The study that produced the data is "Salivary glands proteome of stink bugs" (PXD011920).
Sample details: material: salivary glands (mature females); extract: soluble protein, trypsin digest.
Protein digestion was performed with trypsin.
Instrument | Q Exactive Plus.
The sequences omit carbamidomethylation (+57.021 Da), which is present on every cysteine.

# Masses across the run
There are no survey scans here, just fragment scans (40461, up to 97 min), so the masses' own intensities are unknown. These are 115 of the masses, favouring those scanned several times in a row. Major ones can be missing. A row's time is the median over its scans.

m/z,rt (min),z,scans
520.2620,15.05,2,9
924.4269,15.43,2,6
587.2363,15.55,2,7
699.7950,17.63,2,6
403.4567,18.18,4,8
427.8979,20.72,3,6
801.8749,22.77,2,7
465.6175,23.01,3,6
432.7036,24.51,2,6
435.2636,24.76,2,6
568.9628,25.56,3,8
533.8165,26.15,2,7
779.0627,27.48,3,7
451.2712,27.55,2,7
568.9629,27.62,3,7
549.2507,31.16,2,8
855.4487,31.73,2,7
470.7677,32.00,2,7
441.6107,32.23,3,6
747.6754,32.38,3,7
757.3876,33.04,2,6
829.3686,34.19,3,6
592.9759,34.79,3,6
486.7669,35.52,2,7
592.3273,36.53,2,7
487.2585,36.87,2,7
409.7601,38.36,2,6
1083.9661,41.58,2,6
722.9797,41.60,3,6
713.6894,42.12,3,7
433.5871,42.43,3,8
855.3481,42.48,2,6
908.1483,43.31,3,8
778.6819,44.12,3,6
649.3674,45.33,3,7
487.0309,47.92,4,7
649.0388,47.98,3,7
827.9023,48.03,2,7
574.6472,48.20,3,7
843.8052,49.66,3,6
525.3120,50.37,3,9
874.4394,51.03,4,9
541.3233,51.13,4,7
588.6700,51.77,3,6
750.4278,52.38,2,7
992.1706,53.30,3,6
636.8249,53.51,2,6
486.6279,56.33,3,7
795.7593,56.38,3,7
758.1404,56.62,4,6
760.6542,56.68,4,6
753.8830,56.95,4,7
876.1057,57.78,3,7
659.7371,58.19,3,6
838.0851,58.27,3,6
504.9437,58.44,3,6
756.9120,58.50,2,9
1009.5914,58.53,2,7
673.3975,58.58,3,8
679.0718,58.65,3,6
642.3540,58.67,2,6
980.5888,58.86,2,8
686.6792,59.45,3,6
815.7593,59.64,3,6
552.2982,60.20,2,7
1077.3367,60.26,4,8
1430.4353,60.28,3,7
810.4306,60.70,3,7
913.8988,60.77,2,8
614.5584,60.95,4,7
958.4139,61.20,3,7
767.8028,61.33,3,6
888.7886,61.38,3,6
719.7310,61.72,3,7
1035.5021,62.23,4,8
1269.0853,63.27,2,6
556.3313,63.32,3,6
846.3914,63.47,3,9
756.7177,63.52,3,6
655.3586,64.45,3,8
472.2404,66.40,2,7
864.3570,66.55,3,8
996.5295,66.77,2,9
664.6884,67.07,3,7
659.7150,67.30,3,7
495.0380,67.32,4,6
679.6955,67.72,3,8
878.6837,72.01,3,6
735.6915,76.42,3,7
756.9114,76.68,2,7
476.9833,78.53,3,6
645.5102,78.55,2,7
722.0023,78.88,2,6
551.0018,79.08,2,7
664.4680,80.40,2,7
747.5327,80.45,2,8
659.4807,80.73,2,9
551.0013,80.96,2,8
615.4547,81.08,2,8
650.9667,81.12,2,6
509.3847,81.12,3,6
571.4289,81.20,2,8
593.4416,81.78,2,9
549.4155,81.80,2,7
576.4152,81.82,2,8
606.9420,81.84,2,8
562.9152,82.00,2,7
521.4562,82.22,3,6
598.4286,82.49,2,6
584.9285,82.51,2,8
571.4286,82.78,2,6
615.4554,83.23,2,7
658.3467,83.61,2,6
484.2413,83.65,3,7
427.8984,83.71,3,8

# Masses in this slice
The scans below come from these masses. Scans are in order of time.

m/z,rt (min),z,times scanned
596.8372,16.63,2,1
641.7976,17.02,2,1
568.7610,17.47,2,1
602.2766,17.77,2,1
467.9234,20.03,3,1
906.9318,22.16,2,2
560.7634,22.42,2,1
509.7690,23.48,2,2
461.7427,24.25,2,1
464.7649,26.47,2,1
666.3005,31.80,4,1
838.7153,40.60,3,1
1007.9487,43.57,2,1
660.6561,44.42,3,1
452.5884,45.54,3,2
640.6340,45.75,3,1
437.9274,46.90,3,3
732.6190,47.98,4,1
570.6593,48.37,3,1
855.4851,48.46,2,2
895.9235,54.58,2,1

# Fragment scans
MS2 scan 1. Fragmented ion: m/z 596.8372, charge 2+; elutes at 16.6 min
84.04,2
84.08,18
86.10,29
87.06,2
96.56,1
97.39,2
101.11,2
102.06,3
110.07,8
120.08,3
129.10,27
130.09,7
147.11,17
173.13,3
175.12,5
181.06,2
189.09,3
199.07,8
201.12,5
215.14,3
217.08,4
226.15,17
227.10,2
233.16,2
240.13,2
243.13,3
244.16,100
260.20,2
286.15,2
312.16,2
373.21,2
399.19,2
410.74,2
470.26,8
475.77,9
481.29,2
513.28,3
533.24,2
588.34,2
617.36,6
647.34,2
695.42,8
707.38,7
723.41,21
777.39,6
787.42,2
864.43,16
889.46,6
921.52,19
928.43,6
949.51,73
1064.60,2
Candidate peptides: {"LENRPIPEPK": "99%"}
Labelled peaks: 244.16 y2 | 949.51 b8 | 86.10 immonium L/I | 129.10 y1-H2O | 723.41 b6 | 921.52 a8 | 84.08 immonium K-NH3 | 147.11 y1 | 226.15 y2-H2O | 475.77 y8^2 | 470.26 y4 | 695.42 a6 | 130.09 y1-NH3 | 513.28 b4 | 243.13 b2 | 215.14 a2 | 102.06 immonium E | 84.04 immonium E-H2O | 101.11 immonium K | 410.74 b7^2 | 227.10 int PE | 481.29 int NRPI | 373.21 y3 | 87.06 immonium N

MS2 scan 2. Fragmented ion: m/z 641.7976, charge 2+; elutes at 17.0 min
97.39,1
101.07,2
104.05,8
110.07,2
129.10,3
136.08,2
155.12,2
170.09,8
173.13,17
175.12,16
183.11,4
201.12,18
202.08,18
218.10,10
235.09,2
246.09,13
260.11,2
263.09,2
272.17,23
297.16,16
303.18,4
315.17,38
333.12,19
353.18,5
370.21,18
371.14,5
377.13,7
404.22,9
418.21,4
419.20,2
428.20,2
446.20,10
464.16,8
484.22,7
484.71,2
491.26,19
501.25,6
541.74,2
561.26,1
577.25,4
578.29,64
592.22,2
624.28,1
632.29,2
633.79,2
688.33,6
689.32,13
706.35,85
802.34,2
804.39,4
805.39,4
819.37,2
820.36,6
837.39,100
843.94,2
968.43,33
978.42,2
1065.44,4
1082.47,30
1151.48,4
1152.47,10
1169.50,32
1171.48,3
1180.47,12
Candidate peptides: {"ISNMMQSSTQR": "99%"}
Labelled peaks: 837.39 y7 | 706.35 y6 | 578.29 y5 | 315.17 b3 | 968.43 y8 | 1169.50 y10 | 1082.47 y9 | 491.26 y4 | 333.12 int SNM | 202.08 int SN | 201.12 b2 | 173.13 a2 | 297.16 b3-H2O | 175.12 y1 | 246.09 int NM | 689.32 y6-NH3 | 218.10 int NM-CO | 446.20 b4 | 1152.47 y10-NH3 | 404.22 y3 | 104.05 immonium M | 464.16 int SNMM | 377.13 int NMM | 820.36 y7-NH3 | 688.33 y6-H2O | 418.21 a4 | 577.25 b5 | 1065.44 y9-NH3 | 303.18 y2 | 183.11 b2-H2O | 419.20 y7^2 | 428.20 b4-H2O | 235.09 int MM-CO | 263.09 int MM | 101.07 immonium Q | 260.11 int MQ | 819.37 y7-H2O | 484.71 y8^2 | 541.74 y9^2 | 561.26 y5-NH3

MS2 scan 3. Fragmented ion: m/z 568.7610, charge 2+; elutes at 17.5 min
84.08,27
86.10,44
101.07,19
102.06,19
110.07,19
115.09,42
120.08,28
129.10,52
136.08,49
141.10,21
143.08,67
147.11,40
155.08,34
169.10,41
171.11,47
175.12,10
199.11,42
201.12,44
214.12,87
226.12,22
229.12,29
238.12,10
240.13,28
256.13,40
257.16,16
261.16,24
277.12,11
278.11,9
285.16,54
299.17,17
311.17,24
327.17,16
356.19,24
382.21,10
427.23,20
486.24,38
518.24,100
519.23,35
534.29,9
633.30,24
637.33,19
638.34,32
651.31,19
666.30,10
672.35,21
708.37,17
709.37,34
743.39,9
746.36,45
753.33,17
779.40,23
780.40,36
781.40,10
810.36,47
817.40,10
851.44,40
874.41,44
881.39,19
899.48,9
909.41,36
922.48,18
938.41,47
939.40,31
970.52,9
Candidate peptides: {"TPGAGSTGM[Oxidation]WR": "98%"}
Labelled peaks: 518.24 y10^2 | 810.36 y7 | 938.41 y9 | 171.11 a2 | 746.36 y7-CH4SO | 874.41 y9-CH4SO | 199.11 b2 | 256.13 b3 | 486.24 y10-CH4SO^2 | 226.12 int PGA | 881.39 y8 | 299.17 a4 | 753.33 y6 | 327.17 b4 | 817.40 y8-CH4SO | 666.30 y5 | 175.12 y1 | 238.12 b3-H2O

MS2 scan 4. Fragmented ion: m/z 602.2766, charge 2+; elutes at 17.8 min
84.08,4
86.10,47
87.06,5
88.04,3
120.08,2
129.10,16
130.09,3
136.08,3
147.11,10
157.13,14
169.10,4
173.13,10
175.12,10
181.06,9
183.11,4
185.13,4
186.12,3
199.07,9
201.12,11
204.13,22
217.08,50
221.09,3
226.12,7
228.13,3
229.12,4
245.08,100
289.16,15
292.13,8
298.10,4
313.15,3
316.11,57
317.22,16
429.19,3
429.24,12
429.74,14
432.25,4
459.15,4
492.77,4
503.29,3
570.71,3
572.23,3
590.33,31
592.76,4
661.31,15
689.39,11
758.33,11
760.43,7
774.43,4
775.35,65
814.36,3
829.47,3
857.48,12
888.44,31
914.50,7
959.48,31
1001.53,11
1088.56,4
Candidate peptides: {"DEALNNDDLGK": "99%"}
Labelled peaks: 245.08 b2 | 775.35 y7 | 316.11 b3 | 217.08 a2 | 86.10 immonium L/I | 888.44 y8 | 959.48 y9 | 204.13 y2 | 317.22 y3 | 129.10 y1-H2O | 661.31 y6 | 157.13 int AL-CO | 758.33 y7-NH3 | 147.11 y1 | 87.06 immonium N | 298.10 b3-H2O | 84.08 immonium K-NH3 | 432.25 y4 | 459.15 int NNDD | 185.13 int AL | 229.12 int DL | 130.09 y1-NH3 | 88.04 a1 | 228.13 int LN | 429.19 b4 | 186.12 y2-H2O
Probably co-isolated: ISSGPAVSTQVR (2+, m/z 601.33): 175.12 y1 | 201.12 b2 | 503.29 y4 | 590.33 y5 | 689.39 y6 | 760.43 y7 | 857.48 y8

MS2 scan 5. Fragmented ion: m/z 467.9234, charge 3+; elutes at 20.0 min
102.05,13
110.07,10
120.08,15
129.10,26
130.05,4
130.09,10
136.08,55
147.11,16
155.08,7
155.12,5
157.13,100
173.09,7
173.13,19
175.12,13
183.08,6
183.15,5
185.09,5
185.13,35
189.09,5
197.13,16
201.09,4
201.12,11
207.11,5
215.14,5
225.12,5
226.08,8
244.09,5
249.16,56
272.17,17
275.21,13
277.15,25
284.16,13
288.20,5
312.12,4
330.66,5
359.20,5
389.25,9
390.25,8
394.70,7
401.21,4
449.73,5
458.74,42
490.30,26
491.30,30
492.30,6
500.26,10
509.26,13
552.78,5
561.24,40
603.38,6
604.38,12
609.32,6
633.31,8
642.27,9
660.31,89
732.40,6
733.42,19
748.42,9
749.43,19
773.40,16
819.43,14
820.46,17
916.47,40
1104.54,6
Candidate peptides: {"AILSTPSVQDDKK": "99%"}
Labelled peaks: 157.13 a2 | 458.74 y8^2 | 916.47 y8 | 185.13 b2 | 129.10 y1-H2O | 147.11 y1 | 819.43 y7 | 275.21 y2 | 284.16 int PSV | 509.26 y9^2 | 500.26 y9-H2O^2 | 130.09 y1-NH3 | 642.27 int PSVQDD | 633.31 y5 | 1104.54 y10 | 609.32 y11^2 | 732.40 y6 | 449.73 y8-H2O^2 | 552.78 y10^2 | 401.21 y7-H2O^2

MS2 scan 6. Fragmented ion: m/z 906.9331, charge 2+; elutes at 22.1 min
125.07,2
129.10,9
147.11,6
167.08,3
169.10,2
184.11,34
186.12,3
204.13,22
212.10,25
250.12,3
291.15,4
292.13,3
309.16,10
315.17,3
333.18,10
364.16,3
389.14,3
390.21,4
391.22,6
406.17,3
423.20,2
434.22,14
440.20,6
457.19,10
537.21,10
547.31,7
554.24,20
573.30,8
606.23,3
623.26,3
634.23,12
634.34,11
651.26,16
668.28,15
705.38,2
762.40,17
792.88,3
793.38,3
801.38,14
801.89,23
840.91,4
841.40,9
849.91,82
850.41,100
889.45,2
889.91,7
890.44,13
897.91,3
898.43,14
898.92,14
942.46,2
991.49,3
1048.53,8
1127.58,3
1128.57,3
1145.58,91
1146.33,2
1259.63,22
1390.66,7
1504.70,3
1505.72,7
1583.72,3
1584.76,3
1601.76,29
Candidate peptides: {"NPPNMNPGTQGASLTEGK": "99%"}
Labelled peaks: 850.41 y17^2 isotope | 1145.58 y12 | 849.91 y17^2 | 184.11 a2 | 1601.76 y16 | 212.10 b2 | 801.89 y16^2 isotope | 1259.63 y13 | 204.13 y2 | 554.24 b5 | 762.40 y8 | 651.26 b6-NH3 | 668.28 b6 | 898.43 precursor-NH3^2 | 801.38 y16^2 | 434.22 y4 | 634.34 y6 | 309.16 b3 | 537.21 b5-NH3 | 457.19 int PNMN | 333.18 y3 | 841.40 y17-NH3^2 | 129.10 y1-H2O | 1048.53 y11 | 573.30 y12^2 | 547.31 y5 | 1390.66 y14 | 147.11 y1 | 440.20 int PPNM | 840.91 y17-H2O^2 | 291.15 b3-H2O | 1128.57 y12-NH3 | 315.17 y3-H2O | 406.17 b4-NH3 | 1127.58 y12-H2O | 1583.72 y16-H2O | 186.12 y2-H2O | 292.13 b3-NH3 | 793.38 y16-NH3^2 isotope | 991.49 y10 | 1504.70 y15 | 792.88 y16-NH3^2 | 705.38 y7 | 423.20 b4

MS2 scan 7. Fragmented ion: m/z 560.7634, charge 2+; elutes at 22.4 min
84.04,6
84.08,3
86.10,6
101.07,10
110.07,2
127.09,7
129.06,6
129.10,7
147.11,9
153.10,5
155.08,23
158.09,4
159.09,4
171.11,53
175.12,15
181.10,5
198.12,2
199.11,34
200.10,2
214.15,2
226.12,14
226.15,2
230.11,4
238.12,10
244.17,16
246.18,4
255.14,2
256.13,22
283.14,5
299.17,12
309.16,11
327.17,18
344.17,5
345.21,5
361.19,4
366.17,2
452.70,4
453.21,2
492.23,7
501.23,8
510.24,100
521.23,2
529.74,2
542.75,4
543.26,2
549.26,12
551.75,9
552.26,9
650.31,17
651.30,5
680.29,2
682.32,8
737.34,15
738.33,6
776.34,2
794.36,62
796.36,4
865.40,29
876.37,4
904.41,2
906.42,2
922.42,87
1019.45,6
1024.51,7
Compared with scan 3, this peptide measures about 16.00 Da lighter. The peaks in common include scan 3's b2, b3, b4 and y1. Moved by the same mass: that scan's y5 to 650.31, y6 to 737.34, y7 to 794.36, y8 to 865.40, y9 to 922.42.
Candidate peptides: {"TPGAGSTGMWR": "99%"}
Labelled peaks: 510.24 y10^2 | 922.42 y9 | 794.36 y7 | 171.11 a2 | 199.11 b2 | 865.40 y8 | 155.08 int PG | 256.13 b3 | 327.17 b4 | 650.31 y5 | 737.34 y6 | 175.12 y1 | 226.12 int PGA | 549.26 y4 | 299.17 a4 | 309.16 b4-H2O | 101.07 int GA-CO | 238.12 b3-H2O | 552.26 precursor-H2O^2 isotope | 551.75 precursor-H2O^2 | 501.23 y10-H2O^2 | 127.09 int PG-CO | 129.06 int GA | 181.10 b2-H2O | 283.14 int PGAG | 344.17 y2-NH3 | 361.19 y2 | 159.09 immonium W | 158.09 y1-NH3 | 366.17 b5-H2O | 904.41 y9-H2O | 453.21 b6-H2O

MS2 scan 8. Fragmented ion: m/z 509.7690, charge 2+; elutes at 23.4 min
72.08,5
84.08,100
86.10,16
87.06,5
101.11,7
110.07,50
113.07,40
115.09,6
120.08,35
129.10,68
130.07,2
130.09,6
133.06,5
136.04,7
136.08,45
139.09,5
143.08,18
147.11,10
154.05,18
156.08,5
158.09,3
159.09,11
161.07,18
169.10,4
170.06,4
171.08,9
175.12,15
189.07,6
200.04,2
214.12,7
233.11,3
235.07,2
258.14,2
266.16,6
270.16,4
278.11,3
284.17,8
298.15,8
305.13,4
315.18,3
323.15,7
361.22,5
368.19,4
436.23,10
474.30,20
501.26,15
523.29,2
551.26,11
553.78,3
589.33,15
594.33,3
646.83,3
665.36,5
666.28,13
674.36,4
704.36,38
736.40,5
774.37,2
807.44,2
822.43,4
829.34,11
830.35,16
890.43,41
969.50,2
Candidate peptides: {"KWDDLSVR": "99%"}
Labelled peaks: 84.08 immonium K-NH3 | 890.43 y7 | 704.36 y6 | 474.30 y4 | 86.10 immonium L/I | 589.33 y5 | 175.12 y1 | 501.26 precursor-NH3^2 | 159.09 immonium W | 298.15 b2-NH3 | 101.11 a1 | 72.08 immonium V | 361.22 y3 | 158.09 y1-NH3 | 315.18 b2

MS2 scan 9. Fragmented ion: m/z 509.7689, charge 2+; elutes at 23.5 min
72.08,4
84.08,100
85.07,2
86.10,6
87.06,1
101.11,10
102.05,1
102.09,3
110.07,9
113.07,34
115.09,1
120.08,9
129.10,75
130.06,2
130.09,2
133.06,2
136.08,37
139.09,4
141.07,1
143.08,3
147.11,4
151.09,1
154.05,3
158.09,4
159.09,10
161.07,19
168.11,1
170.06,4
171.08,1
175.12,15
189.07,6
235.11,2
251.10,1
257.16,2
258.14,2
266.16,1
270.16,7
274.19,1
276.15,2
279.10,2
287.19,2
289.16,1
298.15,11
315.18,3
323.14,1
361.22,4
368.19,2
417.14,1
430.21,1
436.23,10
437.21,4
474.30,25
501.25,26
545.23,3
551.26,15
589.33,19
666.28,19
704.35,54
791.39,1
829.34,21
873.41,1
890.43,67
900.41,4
Same precursor as scan 8 and at about the same time. The peaks in common include scan 8's b2, y1, y3, y4, y5, y6 and y7.
Candidate peptides: {"KWDDLSVR": "99%"}
Labelled peaks: 84.08 immonium K-NH3 | 890.43 y7 | 704.35 y6 | 501.25 precursor-NH3^2 | 474.30 y4 | 589.33 y5 | 175.12 y1 | 298.15 b2-NH3 | 159.09 immonium W | 101.11 a1 | 86.10 immonium L/I | 361.22 y3 | 72.08 immonium V | 158.09 y1-NH3 | 315.18 b2 | 545.23 b4 | 287.19 a2 | 257.16 y2-NH3 | 417.14 int WDD | 430.21 b3 | 873.41 y7-NH3 | 274.19 y2

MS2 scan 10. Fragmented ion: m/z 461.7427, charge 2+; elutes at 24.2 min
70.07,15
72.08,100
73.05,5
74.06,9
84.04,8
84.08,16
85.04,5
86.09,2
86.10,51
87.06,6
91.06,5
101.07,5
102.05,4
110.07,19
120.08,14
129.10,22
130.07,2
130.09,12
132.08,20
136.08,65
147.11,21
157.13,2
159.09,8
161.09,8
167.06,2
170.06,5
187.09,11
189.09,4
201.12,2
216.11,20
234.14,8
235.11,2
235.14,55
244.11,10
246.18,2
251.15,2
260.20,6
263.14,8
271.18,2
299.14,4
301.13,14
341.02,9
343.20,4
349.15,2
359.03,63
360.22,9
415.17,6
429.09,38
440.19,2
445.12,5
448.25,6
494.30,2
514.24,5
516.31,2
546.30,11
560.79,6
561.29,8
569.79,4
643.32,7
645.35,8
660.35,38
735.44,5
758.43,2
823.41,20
Candidate peptides: {"VYNWNVK": "99%"}
Labelled peaks: 72.08 immonium V | 136.08 immonium Y | 235.14 a2 | 660.35 y5 | 129.10 y1-H2O | 147.11 y1 | 823.41 y6 | 84.08 immonium K-NH3 | 301.13 int NW | 130.09 y1-NH3 | 546.30 y4 | 360.22 y3 | 263.14 b2 | 159.09 immonium W | 643.32 y5-NH3 | 87.06 immonium N | 415.17 int NWN | 514.24 int NWNV | 343.20 y3-NH3 | 246.18 y2

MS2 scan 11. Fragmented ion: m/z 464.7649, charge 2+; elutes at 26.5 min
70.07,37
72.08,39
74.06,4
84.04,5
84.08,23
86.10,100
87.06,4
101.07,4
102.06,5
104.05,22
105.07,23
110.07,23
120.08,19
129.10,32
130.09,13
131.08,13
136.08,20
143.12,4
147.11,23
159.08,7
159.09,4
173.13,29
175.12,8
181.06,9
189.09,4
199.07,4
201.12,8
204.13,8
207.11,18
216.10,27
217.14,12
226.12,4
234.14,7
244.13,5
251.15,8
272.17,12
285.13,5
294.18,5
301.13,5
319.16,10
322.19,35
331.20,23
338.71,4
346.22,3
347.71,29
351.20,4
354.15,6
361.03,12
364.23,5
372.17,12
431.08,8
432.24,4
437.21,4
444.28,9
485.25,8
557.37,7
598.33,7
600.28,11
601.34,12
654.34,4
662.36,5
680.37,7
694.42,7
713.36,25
Candidate peptides: {"SFHIISPK": "70%", "none of these": "30%"}
Labelled peaks: 86.10 immonium L/I | 70.07 immonium P | 129.10 y1-H2O | 347.71 y6^2 | 173.13 int IS-CO | 110.07 immonium H | 331.20 y3 | 84.08 immonium K-NH3 | 147.11 y1 | 120.08 immonium F | 207.11 a2 | 130.09 y1-NH3 | 372.17 b3 | 444.28 y4 | 485.25 b4 | 251.15 int HI | 201.12 int IS | 598.33 b5 | 557.37 y5 | 694.42 y6 | 354.15 b3-H2O | 364.23 int HII | 285.13 int FH | 338.71 y6-H2O^2

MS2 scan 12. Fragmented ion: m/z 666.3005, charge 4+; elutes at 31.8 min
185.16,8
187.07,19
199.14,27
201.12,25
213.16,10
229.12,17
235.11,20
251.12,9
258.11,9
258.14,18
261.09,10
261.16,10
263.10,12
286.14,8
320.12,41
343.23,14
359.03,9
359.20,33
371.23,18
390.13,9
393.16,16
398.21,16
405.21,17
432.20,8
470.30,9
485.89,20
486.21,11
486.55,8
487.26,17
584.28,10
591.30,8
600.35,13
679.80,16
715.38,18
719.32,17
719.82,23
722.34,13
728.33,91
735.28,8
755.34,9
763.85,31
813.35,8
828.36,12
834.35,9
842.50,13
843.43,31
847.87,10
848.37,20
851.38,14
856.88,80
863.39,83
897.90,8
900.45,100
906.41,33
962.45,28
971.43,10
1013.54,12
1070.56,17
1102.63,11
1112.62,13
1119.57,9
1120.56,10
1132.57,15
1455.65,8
Candidate peptides: no reliable match

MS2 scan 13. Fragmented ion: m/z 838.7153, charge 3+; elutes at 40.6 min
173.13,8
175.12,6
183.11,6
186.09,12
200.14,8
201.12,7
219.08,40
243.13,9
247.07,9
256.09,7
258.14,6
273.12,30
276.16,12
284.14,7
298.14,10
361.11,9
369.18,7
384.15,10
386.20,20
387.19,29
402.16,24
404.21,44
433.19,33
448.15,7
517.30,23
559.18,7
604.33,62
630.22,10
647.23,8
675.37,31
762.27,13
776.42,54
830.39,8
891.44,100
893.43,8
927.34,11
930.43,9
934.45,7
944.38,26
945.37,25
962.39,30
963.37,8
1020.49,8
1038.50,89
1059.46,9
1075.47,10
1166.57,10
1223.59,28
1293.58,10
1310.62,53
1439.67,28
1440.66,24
Candidate peptides: {"DMNSQADSLIESGQFDTASIQEK": "99%"}
Labelled peaks: 891.44 y8 | 1038.50 y9 | 604.33 y5 | 776.42 y7 | 1310.62 y12 | 404.21 y3 | 219.08 a2 | 675.37 y6 | 273.12 int SGQ | 962.39 b9 | 387.19 y3-NH3 | 1223.59 y11 | 1439.67 y13 | 944.38 b9-H2O | 402.16 int SQAD | 517.30 y4 | 386.20 y3-H2O | 762.27 b7 | 186.09 int GQ | 276.16 y2 | 1166.57 y10 | 630.22 b6-NH3 | 1075.47 b10 | 1293.58 y12-NH3 | 243.13 int IE | 361.11 b3 | 247.07 b2 | 173.13 int SL-CO | 1020.49 y9-H2O | 647.23 b6 | 934.45 y17^2 | 448.15 b4 | 201.12 int SL | 559.18 b5-NH3 | 183.11 int SL-H2O | 258.14 y2-H2O

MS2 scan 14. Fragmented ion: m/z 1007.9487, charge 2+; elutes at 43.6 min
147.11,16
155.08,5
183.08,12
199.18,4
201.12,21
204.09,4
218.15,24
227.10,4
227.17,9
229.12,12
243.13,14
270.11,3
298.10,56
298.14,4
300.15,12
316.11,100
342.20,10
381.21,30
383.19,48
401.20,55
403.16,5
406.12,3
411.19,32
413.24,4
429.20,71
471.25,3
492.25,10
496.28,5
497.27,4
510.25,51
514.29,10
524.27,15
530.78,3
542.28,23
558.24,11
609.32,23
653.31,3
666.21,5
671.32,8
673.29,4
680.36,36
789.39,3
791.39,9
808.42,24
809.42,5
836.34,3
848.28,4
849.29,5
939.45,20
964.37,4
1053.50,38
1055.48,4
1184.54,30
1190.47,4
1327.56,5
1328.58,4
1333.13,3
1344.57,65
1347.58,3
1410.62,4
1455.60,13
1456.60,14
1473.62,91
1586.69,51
Candidate peptides: {"EADIIECMNMQAVEYAK": "99%"}
Labelled peaks: 316.11 b3 | 1473.62 y12 | 429.20 b4 | 1344.57 y11 | 298.10 b3-H2O | 401.20 a4 | 510.25 y4 | 1586.69 y13 | 1053.50 y9 | 680.36 y6 | 411.19 b4-H2O | 1184.54 y10 | 381.21 y3 | 218.15 y2 | 808.42 y7 | 542.28 b5 | 609.32 y5 | 201.12 y2-NH3 | 939.45 y8 | 147.11 y1 | 524.27 b5-H2O | 243.13 int IE | 1456.60 y12-NH3 | 1455.60 y12-H2O | 229.12 int DI | 300.15 int ADI | 183.08 b2-H2O | 514.29 a5 | 342.20 int DII | 492.25 y4-H2O | 791.39 y7-NH3 | 227.17 int II | 671.32 b6 | 403.16 int IEC | 413.24 int ADII | 199.18 int II-CO | 471.25 int DIIE | 653.31 b6-H2O

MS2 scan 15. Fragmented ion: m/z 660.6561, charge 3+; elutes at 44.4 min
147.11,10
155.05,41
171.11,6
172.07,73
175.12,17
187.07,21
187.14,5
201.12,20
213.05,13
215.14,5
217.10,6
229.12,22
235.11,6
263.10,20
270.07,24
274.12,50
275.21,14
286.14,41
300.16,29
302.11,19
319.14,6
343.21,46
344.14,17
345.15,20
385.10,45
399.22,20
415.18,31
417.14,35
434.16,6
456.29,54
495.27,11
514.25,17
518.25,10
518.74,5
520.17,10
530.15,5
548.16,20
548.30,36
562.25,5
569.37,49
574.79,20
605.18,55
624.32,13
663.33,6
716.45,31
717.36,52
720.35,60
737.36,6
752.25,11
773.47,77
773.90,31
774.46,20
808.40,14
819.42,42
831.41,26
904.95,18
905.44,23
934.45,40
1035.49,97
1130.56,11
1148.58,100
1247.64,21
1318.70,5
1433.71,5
Candidate peptides: {"GNFDIDAVLTDVGDGSEKK": "99%"}
Labelled peaks: 1148.58 y11 | 1035.49 y10 | 172.07 b2 | 720.35 y7 | 717.36 y14^2 | 819.42 y8 | 155.05 b2-NH3 | 286.14 int DAV | 934.45 y9 | 548.30 y5 | 417.14 b4-NH3 | 773.90 y15^2 | 415.18 int DIDA | 300.16 int IDA | 831.41 y16^2 | 229.12 int DI | 187.07 int DA | 1247.64 y12 | 399.22 int IDAV | 201.12 int DI-CO | 263.10 int FD | 574.79 y11^2 | 302.11 b3-NH3 | 904.95 y17^2 | 344.14 int DID | 275.21 y2 | 624.32 y12^2 | 1130.56 y11-H2O | 147.11 y1 | 518.25 y10^2 | 235.11 int FD-CO | 663.33 y6 | 171.11 int AV | 319.14 b3 | 434.16 b4 | 187.14 int LT-CO | 1433.71 y14 | 215.14 int LT

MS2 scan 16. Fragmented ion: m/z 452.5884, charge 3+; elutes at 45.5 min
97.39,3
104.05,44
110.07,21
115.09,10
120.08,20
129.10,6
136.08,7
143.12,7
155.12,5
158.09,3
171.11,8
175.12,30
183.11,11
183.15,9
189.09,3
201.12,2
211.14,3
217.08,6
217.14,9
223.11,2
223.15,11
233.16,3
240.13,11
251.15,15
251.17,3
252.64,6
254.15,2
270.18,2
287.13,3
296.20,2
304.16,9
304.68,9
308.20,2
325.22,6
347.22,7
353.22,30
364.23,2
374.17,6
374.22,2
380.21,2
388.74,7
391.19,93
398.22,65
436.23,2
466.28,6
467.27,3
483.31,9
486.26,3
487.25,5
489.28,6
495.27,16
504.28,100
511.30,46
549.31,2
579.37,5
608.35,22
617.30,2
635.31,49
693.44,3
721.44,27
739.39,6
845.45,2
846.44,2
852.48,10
Candidate peptides: {"FLHIPLMLSER": "99%"}
Labelled peaks: 504.28 y4 | 391.19 y3 | 398.22 b3 | 635.31 y5 | 511.30 b4 | 104.05 immonium M | 175.12 y1 | 721.44 b6 | 608.35 b5 | 110.07 immonium H | 120.08 immonium F | 251.15 int LH | 183.11 int LS-H2O | 223.15 int LH-CO | 852.48 b7 | 183.15 int IP-CO | 304.68 b5^2 | 304.16 y2 | 483.31 a4 | 217.08 int SE | 374.17 y3-NH3 | 252.64 y4^2 | 487.25 y4-NH3 | 211.14 int IP | 287.13 y2-NH3 | 693.44 a6 | 158.09 y1-NH3 | 233.16 a2 | 486.26 y4-H2O | 189.09 int SE-CO | 364.23 int LHI | 380.21 b3-H2O | 845.45 y7 | 201.12 int LS | 617.30 y5-H2O

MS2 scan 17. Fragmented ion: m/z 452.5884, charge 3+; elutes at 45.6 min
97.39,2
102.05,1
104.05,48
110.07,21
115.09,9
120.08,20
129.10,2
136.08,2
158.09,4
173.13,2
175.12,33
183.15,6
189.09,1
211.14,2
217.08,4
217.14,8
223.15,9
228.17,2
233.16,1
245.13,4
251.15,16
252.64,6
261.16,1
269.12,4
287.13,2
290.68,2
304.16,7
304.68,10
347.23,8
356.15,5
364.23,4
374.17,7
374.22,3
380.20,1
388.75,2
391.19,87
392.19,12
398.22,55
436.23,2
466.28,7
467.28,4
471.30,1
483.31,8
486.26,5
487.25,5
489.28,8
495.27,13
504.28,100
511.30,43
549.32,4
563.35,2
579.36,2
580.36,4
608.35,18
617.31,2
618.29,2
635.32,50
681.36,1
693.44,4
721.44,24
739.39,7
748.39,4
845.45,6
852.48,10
The same precursor as scan 16 and at about the same time. Recurring here: that scan's b7, y1, y2, y3, y4, y4^2, y5 and y7.
Candidate peptides: {"FLHIPLMLSER": "99%"}
Labelled peaks: 504.28 y4 | 391.19 y3 | 398.22 b3 | 635.32 y5 | 104.05 immonium M | 511.30 b4 | 175.12 y1 | 721.44 b6 | 110.07 immonium H | 120.08 immonium F | 608.35 b5 | 251.15 int LH | 304.68 b5^2 | 852.48 b7 | 223.15 int LH-CO | 483.31 a4 | 217.14 int LM-CO | 304.16 y2 | 374.17 y3-NH3 | 845.45 y7 | 183.15 int IP-CO | 252.64 y4^2 | 487.25 y4-NH3 | 486.26 y4-H2O | 580.36 a5 | 217.08 int SE | 748.39 y6 | 158.09 y1-NH3 | 693.44 a6 | 364.23 int LHI | 245.13 int LM | 211.14 int IP | 287.13 y2-NH3 | 617.31 y5-H2O | 618.29 y5-NH3 | 189.09 int SE-CO | 380.20 b3-H2O | 233.16 a2 | 261.16 b2 | 102.05 immonium E

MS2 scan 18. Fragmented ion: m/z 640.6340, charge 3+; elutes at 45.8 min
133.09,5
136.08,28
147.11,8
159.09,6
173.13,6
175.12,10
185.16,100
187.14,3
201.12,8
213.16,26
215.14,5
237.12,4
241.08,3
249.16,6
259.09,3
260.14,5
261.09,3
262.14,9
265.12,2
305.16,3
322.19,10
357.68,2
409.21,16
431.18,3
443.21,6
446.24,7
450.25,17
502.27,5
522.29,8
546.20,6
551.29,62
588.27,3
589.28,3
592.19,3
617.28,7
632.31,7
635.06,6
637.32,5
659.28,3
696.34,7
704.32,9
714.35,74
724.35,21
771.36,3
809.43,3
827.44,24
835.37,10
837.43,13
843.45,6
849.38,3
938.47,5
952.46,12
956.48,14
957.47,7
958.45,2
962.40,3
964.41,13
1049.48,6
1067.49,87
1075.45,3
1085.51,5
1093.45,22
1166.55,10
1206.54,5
Candidate peptides: {"MKLESDMEELYTQFR": "99%"}
Labelled peaks: 714.35 y5 | 551.29 y4 | 136.08 immonium Y | 827.44 y6 | 1093.45 b9 | 450.25 y3 | 956.48 y7 | 964.41 b8 | 322.19 y2 | 835.37 b7 | 175.12 y1 | 704.32 b6 | 696.34 y5-H2O | 260.14 b2 | 1206.54 b10 | 938.47 y7-H2O | 502.27 b4 | 237.12 int YT-CO | 241.08 int EE-H2O | 259.09 int EE | 809.43 y6-H2O | 261.09 int ME | 305.16 y2-NH3 | 265.12 int YT | 357.68 y5^2

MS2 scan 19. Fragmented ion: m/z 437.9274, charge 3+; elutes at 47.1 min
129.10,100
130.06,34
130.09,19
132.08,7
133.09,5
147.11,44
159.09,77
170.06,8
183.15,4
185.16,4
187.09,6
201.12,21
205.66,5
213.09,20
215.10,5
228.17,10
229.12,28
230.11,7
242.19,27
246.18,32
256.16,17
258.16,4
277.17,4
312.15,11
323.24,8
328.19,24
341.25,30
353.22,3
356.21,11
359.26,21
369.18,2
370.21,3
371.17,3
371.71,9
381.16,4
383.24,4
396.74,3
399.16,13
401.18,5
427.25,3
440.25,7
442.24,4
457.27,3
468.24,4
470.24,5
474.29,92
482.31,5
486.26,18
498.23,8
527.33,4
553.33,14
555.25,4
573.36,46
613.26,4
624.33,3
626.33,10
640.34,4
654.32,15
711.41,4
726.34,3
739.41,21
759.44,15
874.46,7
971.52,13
Candidate peptides: {"LKVPDWVDIVK": "50%", "LKVPDWVDLVK": "50%"}
These differ only by I and L, which have the same mass.
Labelled peaks, assuming the first: 129.10 y1-H2O | 474.29 y4 | 159.09 immonium W | 573.36 y5 | 147.11 y1 | 246.18 y2 | 341.25 b3 | 229.12 int DI | 242.19 b2 | 328.19 int VDI | 739.41 b6 | 359.26 y3 | 201.12 int DI-CO | 213.09 int PD | 130.09 y1-NH3 | 486.26 y8^2 | 759.44 y6 | 553.33 b5 | 971.52 y8 | 399.16 int PDW | 312.15 int VPD | 228.17 y2-H2O | 371.71 y6-NH3^2 | 498.23 int VPDW | 323.24 b3-H2O | 440.25 int KVPD | 874.46 y7 | 401.18 int DWV | 215.10 int VD | 277.17 b5^2 | 711.41 a6 | 613.26 int PDWVD | 457.27 y4-NH3 | 370.21 b6^2 | 726.34 int PDWVDI | 427.25 int VDIV

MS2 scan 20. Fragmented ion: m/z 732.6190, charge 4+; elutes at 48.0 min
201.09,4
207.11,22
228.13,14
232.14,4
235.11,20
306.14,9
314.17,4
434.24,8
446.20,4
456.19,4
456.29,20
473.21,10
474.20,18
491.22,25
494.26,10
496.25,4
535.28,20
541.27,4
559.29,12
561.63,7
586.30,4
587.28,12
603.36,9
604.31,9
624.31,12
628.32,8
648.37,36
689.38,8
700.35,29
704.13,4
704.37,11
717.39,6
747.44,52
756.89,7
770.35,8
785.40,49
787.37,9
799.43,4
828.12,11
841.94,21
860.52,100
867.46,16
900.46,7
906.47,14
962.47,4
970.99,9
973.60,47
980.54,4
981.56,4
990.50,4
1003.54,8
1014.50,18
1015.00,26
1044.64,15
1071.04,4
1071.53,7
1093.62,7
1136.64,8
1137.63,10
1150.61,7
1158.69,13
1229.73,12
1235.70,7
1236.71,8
Candidate peptides: {"NPGNIQYLSEELGLGSHQYSHFPALR": "99%"}
Labelled peaks: 785.40 y14^2 | 700.35 y12^2 | 1015.00 y18^2 isotope | 841.94 y15^2 | 456.29 y4 | 1014.50 y18^2 | 906.47 y16^2 | 228.13 int GLG | 624.31 b6 | 970.99 y17^2 | 787.37 b7 | 603.36 y5 | 628.32 y10^2 | 770.35 b7-NH3 | 561.63 y15^3 | 756.89 y13^2 | 1071.53 y19^2 isotope | 900.46 b8 | 1071.04 y19^2 | 990.50 y8 | 962.47 y17-NH3^2 | 496.25 b5

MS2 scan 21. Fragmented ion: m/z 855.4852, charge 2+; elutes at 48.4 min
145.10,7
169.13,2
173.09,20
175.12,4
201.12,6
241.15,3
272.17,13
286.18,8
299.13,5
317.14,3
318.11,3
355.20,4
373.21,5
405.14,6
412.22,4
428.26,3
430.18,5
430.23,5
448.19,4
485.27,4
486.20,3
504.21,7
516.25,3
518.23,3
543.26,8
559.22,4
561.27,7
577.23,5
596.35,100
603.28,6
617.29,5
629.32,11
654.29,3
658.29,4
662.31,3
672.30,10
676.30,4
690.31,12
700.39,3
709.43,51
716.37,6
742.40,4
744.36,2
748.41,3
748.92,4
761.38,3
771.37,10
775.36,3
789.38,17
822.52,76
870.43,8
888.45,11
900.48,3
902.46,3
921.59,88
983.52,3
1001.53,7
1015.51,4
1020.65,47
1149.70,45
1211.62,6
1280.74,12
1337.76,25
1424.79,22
Candidate peptides: {"TALSGMEVVIIPAGVPR": "99%"}
Labelled peaks: 596.35 y6 | 921.59 y9 | 822.52 y8 | 709.43 y7 | 1020.65 y10 | 1149.70 y11 | 1337.76 y13 | 1424.79 y14 | 173.09 b2 | 789.38 b8 | 272.17 y2 | 1280.74 y12 | 690.31 b7 | 888.45 b9 | 771.37 b8-H2O | 672.30 b7-H2O | 286.18 b3 | 870.43 b9-H2O | 543.26 b6-H2O | 145.10 a2 | 561.27 b6 | 1001.53 b10 | 201.12 int LS | 405.14 int SGME | 373.21 b4 | 430.23 b5 | 412.22 b5-H2O | 355.20 b4-H2O | 175.12 y1 | 428.26 y4 | 983.52 b10-H2O | 318.11 int GME | 761.38 a8 | 662.31 a7

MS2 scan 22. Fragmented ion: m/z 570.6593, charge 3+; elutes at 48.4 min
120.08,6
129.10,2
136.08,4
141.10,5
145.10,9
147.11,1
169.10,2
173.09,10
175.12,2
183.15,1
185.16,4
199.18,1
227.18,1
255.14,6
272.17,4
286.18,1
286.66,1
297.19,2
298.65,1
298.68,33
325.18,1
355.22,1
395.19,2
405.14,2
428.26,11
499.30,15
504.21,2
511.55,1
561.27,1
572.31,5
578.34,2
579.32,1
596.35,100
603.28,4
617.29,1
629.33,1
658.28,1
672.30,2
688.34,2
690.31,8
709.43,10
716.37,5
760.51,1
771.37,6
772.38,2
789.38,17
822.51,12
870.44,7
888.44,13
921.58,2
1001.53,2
The same neutral mass as scan 21, in a different charge state and at about the same time. The peaks in common include that scan's b10, y1, y2, y4, y6, y7, y8 and y9.
Candidate peptides: {"TALSGMEVVIIPAGVPR": "99%"}
Labelled peaks: 596.35 y6 | 298.68 y6^2 | 789.38 b8 | 499.30 y5 | 888.44 b9 | 822.51 y8 | 428.26 y4 | 709.43 y7 | 173.09 b2 | 145.10 a2 | 690.31 b7 | 870.44 b9-H2O | 771.37 b8-H2O | 255.14 y2-NH3 | 141.10 int PA-CO | 272.17 y2 | 672.30 b7-H2O | 169.10 int PA | 175.12 y1 | 1001.53 b10 | 921.58 y9 | 405.14 int SGME | 286.18 b3 | 561.27 b6 | 325.18 int PAGV | 227.18 int II | 199.18 int II-CO | 355.22 y7^2 | 579.32 y6-NH3

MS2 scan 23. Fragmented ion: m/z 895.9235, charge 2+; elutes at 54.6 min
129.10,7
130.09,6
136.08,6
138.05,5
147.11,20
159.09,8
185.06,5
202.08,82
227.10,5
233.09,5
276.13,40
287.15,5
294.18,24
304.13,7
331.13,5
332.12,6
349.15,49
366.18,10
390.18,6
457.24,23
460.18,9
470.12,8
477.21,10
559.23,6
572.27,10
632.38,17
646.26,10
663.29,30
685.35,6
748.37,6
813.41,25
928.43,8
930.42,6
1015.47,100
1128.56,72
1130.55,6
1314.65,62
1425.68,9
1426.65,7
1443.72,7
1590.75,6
Candidate peptides: {"SNFQWISDQLDYFK": "99%"}
Labelled peaks: 1015.47 y8 | 202.08 b2 | 1128.56 y9 | 1314.65 y10 | 349.15 b3 | 276.13 int FQ | 663.29 b5 | 813.41 y6 | 294.18 y2 | 457.24 y3 | 147.11 y1 | 572.27 y4 | 646.26 b5-NH3 | 477.21 b4 | 460.18 b4-NH3 | 1425.68 y11-NH3 | 928.43 y7 | 159.09 immonium W | 129.10 y1-H2O | 685.35 y5 | 332.12 b3-NH3 | 390.18 int NFQ | 136.08 immonium Y | 130.09 y1-NH3 | 185.06 b2-NH3 | 331.13 int SDQ

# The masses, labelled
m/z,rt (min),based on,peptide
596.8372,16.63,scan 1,LENRPIPEPK
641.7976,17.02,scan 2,ISNMMQSSTQR
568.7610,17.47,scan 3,TPGAGSTGM[Oxidation]WR
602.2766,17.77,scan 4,DEALNNDDLGK
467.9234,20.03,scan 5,AILSTPSVQDDKK
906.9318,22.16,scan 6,NPPNMNPGTQGASLTEGK
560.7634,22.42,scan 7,TPGAGSTGMWR
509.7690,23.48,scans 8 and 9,KWDDLSVR
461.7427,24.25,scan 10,VYNWNVK
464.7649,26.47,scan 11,SFHIISPK (uncertain)
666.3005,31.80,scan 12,unknown
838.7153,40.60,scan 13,DMNSQADSLIESGQFDTASIQEK
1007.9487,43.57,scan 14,EADIIECMNMQAVEYAK
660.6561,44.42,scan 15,GNFDIDAVLTDVGDGSEKK
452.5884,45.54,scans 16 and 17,FLHIPLMLSER
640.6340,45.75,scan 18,MKLESDMEELYTQFR
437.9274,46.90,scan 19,LKVPDWVDIVK (I or L uncertain)
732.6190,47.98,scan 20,NPGNIQYLSEELGLGSHQYSHFPALR
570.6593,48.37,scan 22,TALSGMEVVIIPAGVPR
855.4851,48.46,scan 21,TALSGMEVVIIPAGVPR
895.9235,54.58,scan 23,SNFQWISDQLDYFK